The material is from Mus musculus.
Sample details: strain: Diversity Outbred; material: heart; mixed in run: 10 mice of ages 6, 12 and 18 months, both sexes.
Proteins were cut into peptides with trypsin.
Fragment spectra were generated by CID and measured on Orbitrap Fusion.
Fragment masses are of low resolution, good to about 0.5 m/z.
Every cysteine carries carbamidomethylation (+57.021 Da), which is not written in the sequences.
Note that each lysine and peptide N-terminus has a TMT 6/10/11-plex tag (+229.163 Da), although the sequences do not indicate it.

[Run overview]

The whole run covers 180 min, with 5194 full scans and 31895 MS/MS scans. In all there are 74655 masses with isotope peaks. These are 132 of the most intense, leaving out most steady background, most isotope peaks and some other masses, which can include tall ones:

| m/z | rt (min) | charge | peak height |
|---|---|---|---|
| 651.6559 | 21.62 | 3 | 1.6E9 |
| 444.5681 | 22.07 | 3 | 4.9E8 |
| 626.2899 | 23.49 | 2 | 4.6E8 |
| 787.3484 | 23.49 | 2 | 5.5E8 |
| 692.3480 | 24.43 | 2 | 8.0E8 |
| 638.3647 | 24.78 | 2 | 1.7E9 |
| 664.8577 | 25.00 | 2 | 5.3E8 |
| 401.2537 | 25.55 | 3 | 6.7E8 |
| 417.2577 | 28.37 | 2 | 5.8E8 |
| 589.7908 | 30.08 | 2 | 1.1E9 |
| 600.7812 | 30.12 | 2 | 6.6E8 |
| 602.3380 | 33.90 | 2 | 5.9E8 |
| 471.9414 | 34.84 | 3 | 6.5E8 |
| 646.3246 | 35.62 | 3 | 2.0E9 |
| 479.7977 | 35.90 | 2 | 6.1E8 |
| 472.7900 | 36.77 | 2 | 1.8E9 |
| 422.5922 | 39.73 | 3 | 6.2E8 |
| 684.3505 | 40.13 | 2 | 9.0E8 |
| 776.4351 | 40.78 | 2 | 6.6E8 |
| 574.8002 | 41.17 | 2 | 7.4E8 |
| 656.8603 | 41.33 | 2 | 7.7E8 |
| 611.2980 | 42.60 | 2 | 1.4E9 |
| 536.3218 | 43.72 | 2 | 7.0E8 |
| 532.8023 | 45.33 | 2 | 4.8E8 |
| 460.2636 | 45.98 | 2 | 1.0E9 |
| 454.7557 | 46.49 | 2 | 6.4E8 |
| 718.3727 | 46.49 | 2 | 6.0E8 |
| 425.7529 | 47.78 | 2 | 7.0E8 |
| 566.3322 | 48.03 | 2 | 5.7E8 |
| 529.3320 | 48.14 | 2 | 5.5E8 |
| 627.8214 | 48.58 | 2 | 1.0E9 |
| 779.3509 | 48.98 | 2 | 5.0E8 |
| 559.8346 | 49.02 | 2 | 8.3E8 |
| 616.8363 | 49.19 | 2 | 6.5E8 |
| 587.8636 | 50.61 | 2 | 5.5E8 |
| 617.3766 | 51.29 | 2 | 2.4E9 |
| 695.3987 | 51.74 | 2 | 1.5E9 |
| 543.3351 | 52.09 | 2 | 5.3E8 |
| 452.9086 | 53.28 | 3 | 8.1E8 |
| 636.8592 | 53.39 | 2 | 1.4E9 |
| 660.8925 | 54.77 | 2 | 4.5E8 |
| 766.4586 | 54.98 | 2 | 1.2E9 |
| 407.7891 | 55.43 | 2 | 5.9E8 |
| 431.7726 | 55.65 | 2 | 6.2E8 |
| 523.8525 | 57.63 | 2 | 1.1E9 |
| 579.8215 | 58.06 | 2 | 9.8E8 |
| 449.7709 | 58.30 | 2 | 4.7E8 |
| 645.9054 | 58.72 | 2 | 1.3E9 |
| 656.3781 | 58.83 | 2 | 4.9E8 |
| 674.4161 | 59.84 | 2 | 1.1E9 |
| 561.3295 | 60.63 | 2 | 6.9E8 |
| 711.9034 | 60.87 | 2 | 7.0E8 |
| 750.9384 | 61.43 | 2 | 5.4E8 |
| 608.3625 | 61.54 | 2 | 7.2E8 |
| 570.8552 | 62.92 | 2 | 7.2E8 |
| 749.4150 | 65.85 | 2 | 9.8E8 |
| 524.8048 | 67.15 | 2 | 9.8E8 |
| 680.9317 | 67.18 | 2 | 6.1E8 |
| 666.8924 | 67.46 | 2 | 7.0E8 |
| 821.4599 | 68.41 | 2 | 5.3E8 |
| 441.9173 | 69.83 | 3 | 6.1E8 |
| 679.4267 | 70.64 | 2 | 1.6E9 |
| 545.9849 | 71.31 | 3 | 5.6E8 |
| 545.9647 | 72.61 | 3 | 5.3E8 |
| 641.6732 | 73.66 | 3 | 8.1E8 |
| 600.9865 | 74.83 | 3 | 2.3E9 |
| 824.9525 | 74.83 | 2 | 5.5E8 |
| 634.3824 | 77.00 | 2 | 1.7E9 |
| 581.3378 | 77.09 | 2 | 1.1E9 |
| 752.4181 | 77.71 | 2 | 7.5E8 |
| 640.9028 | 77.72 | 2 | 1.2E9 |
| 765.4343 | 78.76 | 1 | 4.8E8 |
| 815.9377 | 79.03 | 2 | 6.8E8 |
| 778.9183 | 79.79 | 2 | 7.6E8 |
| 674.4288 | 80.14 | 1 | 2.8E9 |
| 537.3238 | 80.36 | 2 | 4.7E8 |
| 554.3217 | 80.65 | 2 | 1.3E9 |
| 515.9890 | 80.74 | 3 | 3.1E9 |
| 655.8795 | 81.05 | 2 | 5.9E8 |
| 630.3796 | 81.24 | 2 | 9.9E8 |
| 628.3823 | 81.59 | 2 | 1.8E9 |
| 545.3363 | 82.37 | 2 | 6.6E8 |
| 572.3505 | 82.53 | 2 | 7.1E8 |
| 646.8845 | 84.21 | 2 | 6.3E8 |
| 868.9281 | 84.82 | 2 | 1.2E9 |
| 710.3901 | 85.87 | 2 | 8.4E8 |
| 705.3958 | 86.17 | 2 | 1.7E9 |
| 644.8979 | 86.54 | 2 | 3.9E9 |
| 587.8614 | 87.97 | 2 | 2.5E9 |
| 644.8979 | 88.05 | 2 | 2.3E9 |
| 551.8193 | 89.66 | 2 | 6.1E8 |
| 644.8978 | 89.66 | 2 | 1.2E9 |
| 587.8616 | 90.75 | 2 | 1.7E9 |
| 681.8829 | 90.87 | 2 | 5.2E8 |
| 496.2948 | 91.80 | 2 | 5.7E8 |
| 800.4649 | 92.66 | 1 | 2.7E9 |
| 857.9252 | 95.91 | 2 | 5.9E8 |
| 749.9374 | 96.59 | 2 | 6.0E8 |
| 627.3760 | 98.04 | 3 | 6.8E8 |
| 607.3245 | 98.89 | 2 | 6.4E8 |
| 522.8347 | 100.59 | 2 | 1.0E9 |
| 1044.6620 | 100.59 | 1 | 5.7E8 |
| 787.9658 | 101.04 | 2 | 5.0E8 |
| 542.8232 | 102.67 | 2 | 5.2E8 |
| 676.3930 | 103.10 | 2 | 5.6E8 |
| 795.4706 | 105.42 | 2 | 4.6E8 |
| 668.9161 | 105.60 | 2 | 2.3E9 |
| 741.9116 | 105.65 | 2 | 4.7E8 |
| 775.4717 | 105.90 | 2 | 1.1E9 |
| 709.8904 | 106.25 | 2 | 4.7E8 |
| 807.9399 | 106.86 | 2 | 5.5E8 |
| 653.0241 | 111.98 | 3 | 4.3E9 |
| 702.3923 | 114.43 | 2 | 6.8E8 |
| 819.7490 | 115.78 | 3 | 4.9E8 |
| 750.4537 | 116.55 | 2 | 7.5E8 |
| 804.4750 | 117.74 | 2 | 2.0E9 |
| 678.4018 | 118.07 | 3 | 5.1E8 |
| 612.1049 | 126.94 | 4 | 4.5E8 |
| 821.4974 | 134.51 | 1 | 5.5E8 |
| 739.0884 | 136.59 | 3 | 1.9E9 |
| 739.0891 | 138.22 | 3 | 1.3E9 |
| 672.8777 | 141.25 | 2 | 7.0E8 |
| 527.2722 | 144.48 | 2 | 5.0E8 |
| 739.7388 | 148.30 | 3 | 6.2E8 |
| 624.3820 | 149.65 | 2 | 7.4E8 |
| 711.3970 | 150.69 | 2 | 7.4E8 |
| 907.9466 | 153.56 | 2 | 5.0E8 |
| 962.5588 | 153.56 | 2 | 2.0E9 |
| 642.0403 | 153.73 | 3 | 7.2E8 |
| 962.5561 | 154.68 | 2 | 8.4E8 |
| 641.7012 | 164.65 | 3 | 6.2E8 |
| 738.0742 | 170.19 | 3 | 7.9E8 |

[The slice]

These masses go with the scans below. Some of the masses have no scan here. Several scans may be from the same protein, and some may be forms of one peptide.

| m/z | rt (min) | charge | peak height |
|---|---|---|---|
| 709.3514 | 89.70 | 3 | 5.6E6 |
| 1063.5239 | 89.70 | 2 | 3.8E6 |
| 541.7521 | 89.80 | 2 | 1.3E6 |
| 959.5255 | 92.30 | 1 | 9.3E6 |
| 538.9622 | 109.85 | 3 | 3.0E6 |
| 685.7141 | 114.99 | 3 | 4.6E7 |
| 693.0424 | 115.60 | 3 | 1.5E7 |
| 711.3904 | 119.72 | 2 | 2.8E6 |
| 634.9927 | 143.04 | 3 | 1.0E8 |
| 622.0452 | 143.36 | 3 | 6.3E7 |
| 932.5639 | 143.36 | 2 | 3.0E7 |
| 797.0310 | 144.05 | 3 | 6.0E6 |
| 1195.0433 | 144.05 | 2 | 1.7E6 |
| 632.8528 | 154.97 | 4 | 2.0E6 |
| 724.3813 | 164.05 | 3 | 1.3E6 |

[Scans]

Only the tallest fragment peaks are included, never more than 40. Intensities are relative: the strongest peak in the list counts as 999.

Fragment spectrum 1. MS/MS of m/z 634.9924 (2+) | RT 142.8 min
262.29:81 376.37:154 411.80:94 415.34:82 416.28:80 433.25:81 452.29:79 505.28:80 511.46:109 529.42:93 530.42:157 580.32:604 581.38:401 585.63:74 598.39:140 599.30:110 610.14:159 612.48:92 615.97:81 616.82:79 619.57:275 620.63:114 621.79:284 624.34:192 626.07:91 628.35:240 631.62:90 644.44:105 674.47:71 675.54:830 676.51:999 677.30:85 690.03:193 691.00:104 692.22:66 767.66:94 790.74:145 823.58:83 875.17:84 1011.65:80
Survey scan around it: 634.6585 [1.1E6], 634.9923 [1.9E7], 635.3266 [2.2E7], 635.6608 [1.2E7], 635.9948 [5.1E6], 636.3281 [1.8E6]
Likeliest peptide: unidentified

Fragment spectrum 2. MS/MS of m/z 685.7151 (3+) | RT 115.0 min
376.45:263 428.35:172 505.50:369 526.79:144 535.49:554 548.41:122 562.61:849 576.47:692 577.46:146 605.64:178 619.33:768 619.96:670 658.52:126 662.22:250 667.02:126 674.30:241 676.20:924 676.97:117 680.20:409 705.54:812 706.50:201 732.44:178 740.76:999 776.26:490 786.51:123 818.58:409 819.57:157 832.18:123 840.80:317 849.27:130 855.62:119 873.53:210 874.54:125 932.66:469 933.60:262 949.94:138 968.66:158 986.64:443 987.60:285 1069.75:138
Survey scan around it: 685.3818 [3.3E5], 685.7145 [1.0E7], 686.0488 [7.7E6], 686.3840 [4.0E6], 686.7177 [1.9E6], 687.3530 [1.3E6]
Likeliest peptide: ELWQSIHNLEAEK
Chance of being right: 99%
From: Troponin T, cardiac muscle (Tnnt2, P50752)
Fragment annotation:
376.45,y1
505.50,y2
576.47,y3
705.54,y4
818.58,y5
932.66,y6
1069.75,y7
535.49,y7++
849.27,y12++
658.52,b3
786.51,b4
873.53,b5
986.64,b6
562.61,b7++
619.33,b8++
676.20,b9++
740.76,b10++
776.26,b11++
840.80,b12++
855.62,b5-H2O
968.66,b6-H2O
667.02,b9-H2O++
680.20,precursor-H2O+++
577.46,y3 M+1
706.50,y4 M+1
819.57,y5 M+1
874.54,b5 M+1
933.60,y6 M+1
987.60,b6 M+1

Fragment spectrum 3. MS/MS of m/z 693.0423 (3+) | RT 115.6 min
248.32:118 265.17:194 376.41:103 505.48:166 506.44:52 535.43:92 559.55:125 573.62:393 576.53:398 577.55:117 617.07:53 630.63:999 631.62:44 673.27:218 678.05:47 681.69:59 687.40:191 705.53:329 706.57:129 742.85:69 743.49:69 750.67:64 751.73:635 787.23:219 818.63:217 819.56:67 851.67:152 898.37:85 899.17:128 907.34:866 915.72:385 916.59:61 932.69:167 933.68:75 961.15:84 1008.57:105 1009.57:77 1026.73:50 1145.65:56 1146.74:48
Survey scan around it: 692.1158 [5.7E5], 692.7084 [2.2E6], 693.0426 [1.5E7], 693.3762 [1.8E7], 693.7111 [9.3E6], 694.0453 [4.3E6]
Compared with scan 2, the neutral mass is about 21.98 Da heavier. Shared peaks include that scan's y1, y2, y3, y4, y5, y6 and y7++. Shifted by that mass, divided by the ion's charge: that scan's b6 to 1008.57, b7++ to 573.62, b8++ to 630.63, b10++ to 751.73, b11++ to 787.23.
Likeliest peptide: ELWQSIHNLEAEK + a sodium ion in place of a proton (+21.982 Da) (site open)
Chance of being right: 90%
From: Troponin T, cardiac muscle (Tnnt2, P50752)
Fragment annotation:
376.41,y1
505.48,y2
576.53,y3
705.53,y4
818.63,y5
932.69,y6
535.43,y7++
1008.57,b6
1145.65,b7
573.62,b7++
630.63,b8++
751.73,b10++
787.23,b11++
851.67,b12++
559.55,y3-NH3
678.05,b9-H2O++
506.44,y2 M+1
577.55,y3 M+1
706.57,y4 M+1
819.56,y5 M+1
933.68,y6 M+1
1009.57,b6 M+1
1146.74,b7 M+1

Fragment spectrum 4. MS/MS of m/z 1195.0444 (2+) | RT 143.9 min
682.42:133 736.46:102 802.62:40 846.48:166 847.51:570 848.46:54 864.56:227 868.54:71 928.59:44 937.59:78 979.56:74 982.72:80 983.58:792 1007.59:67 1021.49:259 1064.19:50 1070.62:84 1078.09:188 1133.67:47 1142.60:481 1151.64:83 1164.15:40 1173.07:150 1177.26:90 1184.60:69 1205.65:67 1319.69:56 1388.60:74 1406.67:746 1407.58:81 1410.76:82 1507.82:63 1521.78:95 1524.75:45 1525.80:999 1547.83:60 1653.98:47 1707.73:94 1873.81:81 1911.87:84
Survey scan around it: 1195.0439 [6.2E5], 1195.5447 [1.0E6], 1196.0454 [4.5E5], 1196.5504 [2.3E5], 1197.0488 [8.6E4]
Likeliest peptide: FTGFWDSNPEDQPTPAIES + a sodium ion in place of a proton (+21.982 Da) (site open)
Chance of being right: 90%
From: Apolipoprotein C-III (Apoc3, P33622)
Fragment annotation:
736.46,y7
864.56,y8
979.56,y9
1205.65,y11
1319.69,y12
1406.67,y13
1521.78,y14
1707.73,y15
1911.87,y17
682.42,b4
868.54,b5
983.58,b6
1070.62,b7
1184.60,b8
1410.76,b10
1525.80,b11
1653.98,b12
846.48,y8-H2O
847.51,y8-NH3
1388.60,y13-H2O
1507.82,b11-H2O
848.46,y8-NH3 M+1
1407.58,y13 M+1

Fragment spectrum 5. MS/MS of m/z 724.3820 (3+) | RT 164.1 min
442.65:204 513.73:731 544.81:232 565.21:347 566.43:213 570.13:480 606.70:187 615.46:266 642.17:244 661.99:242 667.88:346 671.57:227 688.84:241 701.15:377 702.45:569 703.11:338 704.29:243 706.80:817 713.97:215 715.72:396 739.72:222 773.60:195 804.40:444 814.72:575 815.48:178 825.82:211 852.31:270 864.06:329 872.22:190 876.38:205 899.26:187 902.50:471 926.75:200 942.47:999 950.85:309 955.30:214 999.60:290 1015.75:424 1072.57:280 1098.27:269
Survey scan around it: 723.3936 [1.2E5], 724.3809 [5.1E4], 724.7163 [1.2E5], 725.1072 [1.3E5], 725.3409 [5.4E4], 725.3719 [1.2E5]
Likeliest peptide: DLNELQTLIEAHFENR
Chance of being right: 99%
From: Troponin T, cardiac muscle (Tnnt2, P50752)
Fragment annotation:
702.45,y5
773.60,y6
902.50,y7
1015.75,y8
615.46,y10++
814.72,b5
804.40,b12++
570.13,b8-H2O++
565.21,y4 or y9++
942.47,b6 or b14++

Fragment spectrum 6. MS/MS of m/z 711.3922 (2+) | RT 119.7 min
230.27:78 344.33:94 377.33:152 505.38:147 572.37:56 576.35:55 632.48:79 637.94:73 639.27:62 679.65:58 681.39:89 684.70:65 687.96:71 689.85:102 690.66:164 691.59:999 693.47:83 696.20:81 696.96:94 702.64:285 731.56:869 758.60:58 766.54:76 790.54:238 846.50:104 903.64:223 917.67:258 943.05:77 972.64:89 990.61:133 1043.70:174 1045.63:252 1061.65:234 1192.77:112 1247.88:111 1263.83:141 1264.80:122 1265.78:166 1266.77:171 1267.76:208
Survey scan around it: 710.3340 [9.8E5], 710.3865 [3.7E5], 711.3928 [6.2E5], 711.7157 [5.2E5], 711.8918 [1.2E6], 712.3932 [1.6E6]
Likeliest peptide: FQADVLSAWR
Chance of being right: 99%
From: Plasmalemma vesicle-associated protein (Plvap, Q91VC4)
Fragment annotation:
632.48,y5
731.56,y6
846.50,y7
917.67,y8
1045.63,y9
377.33,b1
505.38,b2
576.35,b3
691.59,b4
790.54,b5
903.64,b6
990.61,b7
1061.65,b8
1247.88,b9
344.33,y2-NH3
972.64,b7-H2O
1043.70,b8-H2O
702.64,precursor-H2O++

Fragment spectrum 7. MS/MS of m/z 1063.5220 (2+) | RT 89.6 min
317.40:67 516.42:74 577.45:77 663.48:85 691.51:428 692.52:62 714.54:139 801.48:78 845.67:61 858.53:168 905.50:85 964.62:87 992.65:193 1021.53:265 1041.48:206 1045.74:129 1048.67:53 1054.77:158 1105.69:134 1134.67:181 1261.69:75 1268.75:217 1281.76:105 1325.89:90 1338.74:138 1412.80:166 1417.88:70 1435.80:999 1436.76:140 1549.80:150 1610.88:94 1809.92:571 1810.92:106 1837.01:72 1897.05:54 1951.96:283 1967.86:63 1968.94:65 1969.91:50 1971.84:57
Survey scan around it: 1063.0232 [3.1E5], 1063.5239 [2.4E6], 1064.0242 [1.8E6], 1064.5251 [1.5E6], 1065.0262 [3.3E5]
Likeliest peptide: SPYNPGFLYGSPTPEDR
Chance of being right: 99%
From: Alpha-sarcoglycan (Sgca, P82350)
Fragment annotation:
516.42,y4
714.54,y6
801.48,y7
858.53,y8
1021.53,y9
1134.67,y10
1281.76,y11
1338.74,y12
1435.80,y13
1549.80,y14
1809.92,y16
905.50,y16++
317.40,b1
577.45,b3
691.51,b4
845.67,b6
992.65,b7
1105.69,b8
1268.75,b9
1325.89,b10
1412.80,b11
1610.88,b13
1837.01,b15
1951.96,b16
1417.88,y13-H2O
663.48,a4
964.62,a7
1054.77,precursor-H2O++
692.52,b4 M+1
1436.76,y13 M+1
1810.92,y16 M+1

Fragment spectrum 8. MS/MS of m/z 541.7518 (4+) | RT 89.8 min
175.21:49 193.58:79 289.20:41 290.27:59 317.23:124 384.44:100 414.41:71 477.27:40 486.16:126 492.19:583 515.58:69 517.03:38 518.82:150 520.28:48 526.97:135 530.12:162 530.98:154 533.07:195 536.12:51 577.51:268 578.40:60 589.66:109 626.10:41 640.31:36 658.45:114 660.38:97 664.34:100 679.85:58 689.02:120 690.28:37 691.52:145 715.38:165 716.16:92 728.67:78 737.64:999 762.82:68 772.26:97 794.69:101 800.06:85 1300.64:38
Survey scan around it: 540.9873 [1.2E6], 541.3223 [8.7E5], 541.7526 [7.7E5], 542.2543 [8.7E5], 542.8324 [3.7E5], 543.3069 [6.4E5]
Relative to scan 7, this peptide measures about 37.95 Da heavier. Shared peaks include that scan's b1, b3 and b4.
Likeliest peptide: SPYNPGFLYGSPTPEDR with a calcium ion in place of two protons (+37.947 Da); the site is not settled
Chance of being right: 90%
From: Alpha-sarcoglycan (Sgca, P82350)
Fragment annotation:
175.21,y1
290.27,y2
530.12,y9++
660.38,y11++
689.02,y12++
737.64,y13++
794.69,y14++
317.23,b1
414.41,b2
577.51,b3
691.52,b4
679.85,y12-H2O++
728.67,y13-H2O++
626.10,b9-H2O++
578.40,b3 M+1

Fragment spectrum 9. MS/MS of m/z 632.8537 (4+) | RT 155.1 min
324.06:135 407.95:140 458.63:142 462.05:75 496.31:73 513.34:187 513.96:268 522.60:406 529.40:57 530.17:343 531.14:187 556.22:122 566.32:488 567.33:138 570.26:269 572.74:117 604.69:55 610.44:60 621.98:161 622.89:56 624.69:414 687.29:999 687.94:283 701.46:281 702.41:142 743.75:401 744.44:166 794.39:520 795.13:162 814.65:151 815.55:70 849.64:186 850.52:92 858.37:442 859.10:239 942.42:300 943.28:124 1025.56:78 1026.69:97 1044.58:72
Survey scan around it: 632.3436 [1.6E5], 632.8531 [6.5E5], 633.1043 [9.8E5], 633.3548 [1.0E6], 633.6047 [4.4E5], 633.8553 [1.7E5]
Likeliest peptide: DLNELQTLIEAHFENRK
Chance of being right: 99%
From: Troponin T, cardiac muscle (Tnnt2, P50752)
Fragment annotation:
324.06,y3++
462.05,y5++
687.29,y9++
743.75,y10++
496.31,y10+++
794.39,y11++
858.37,y12++
572.74,y12+++
610.44,y13+++
701.46,b4
814.65,b5
407.95,b5++
522.60,b7++
942.42,b14++
1025.56,b7-H2O
1026.69,b7-NH3
795.13,b12-H2O++
458.63,y9+++ or b2
702.41,b4 M+1
815.55,b5 M+1

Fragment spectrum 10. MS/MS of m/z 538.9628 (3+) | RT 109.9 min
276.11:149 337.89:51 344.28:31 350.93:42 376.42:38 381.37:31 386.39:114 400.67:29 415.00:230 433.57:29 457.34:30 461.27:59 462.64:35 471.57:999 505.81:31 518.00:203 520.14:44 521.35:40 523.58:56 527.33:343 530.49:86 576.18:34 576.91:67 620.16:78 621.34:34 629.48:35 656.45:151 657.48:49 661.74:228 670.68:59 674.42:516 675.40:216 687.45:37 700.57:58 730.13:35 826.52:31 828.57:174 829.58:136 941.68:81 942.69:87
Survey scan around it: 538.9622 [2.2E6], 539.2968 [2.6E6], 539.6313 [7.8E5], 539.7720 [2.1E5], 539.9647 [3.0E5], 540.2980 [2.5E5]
Likeliest peptide: QATLGAGLPISTPC
Chance of being right: 90%
From: Acetyl-CoA acetyltransferase, mitochondrial (Acat1, Q8QZT1)
Fragment annotation:
276.11,y2
674.42,y6
530.49,b3
700.57,b5
386.39,b6++
828.57,b7
415.00,b7++
941.68,b8
471.57,b8++
520.14,b9++
620.16,b11++
670.68,b12++
656.45,y6-H2O
826.52,y8-H2O
661.74,b12-H2O++
657.48,y6-H2O M+1
675.40,y6 M+1

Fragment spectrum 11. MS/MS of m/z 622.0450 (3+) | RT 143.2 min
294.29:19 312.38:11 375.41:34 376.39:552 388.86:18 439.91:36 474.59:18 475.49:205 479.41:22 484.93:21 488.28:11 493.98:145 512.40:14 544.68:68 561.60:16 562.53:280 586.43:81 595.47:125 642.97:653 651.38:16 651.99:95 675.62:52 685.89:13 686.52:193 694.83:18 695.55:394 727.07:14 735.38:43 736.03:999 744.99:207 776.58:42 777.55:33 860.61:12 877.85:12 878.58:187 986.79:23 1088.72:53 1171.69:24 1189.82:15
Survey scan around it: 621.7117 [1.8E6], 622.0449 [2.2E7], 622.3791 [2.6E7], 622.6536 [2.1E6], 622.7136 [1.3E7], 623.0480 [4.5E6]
Likeliest peptide: FASEITPITISVK
Chance of being right: 99%
From: Acetyl-CoA acetyltransferase, mitochondrial (Acat1, Q8QZT1)
Fragment annotation:
376.39,y1
475.49,y2
562.53,y3
675.62,y4
776.58,y5
986.79,y7
493.98,y7++
544.68,y8++
777.55,b5
878.58,b6
439.91,b6++
1088.72,b8
1189.82,b9
595.47,b9++
651.99,b10++
695.55,b11++
484.93,y7-H2O++
479.41,b7-H2O++
1171.69,b9-H2O
586.43,b9-H2O++
642.97,b10-H2O++
686.52,b11-H2O++

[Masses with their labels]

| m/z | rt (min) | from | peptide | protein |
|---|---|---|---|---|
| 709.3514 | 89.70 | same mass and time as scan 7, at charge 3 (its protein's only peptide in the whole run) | SPYNPGFLYGSPTPEDR | Sgca (rests on one peptide) |
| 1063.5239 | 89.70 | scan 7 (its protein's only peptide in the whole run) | SPYNPGFLYGSPTPEDR | Sgca (rests on one peptide) |
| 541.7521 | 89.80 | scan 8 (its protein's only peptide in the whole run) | SPYNPGFLYGSPTPEDR with a calcium ion in place of two protons (+37.947 Da) (unlocalised) | Sgca (rests on one peptide) |
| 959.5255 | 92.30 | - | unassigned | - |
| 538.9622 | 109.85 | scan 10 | QATLGAGLPISTPC | Acat1 |
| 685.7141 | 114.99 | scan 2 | ELWQSIHNLEAEK | Tnnt2 |
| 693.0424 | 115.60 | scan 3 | ELWQSIHNLEAEK with a sodium ion in place of a proton (+21.982 Da) (unlocalised) | Tnnt2 |
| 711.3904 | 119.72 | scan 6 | FQADVLSAWR | Plvap |
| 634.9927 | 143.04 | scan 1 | unassigned | - |
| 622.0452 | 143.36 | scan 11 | FASEITPITISVK | Acat1 |
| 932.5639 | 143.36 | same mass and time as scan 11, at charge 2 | FASEITPITISVK | Acat1 |
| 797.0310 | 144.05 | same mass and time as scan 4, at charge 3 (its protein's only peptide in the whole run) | FTGFWDSNPEDQPTPAIES with a sodium ion in place of a proton (+21.982 Da); the site is not settled | Apoc3 (rests on one peptide) |
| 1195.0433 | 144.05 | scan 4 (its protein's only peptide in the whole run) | FTGFWDSNPEDQPTPAIES and a sodium ion in place of a proton (+21.982 Da), position not fixed by the fragments | Apoc3 (rests on one peptide) |
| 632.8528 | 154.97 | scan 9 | DLNELQTLIEAHFENRK | Tnnt2 |
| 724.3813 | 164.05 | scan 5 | DLNELQTLIEAHFENR | Tnnt2 |

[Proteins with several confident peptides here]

- Scans 2, 3, 5 and 9: 3 peptides of Troponin T, cardiac muscle (Tnnt2, P50752). These scans cover residues 111-127 and 248-260 of its 301 residues.
- Scans 10 and 11: 2 peptides of Acetyl-CoA acetyltransferase, mitochondrial (Acat1, Q8QZT1). These scans cover residues 103-116 and 228-240 of its 424 residues.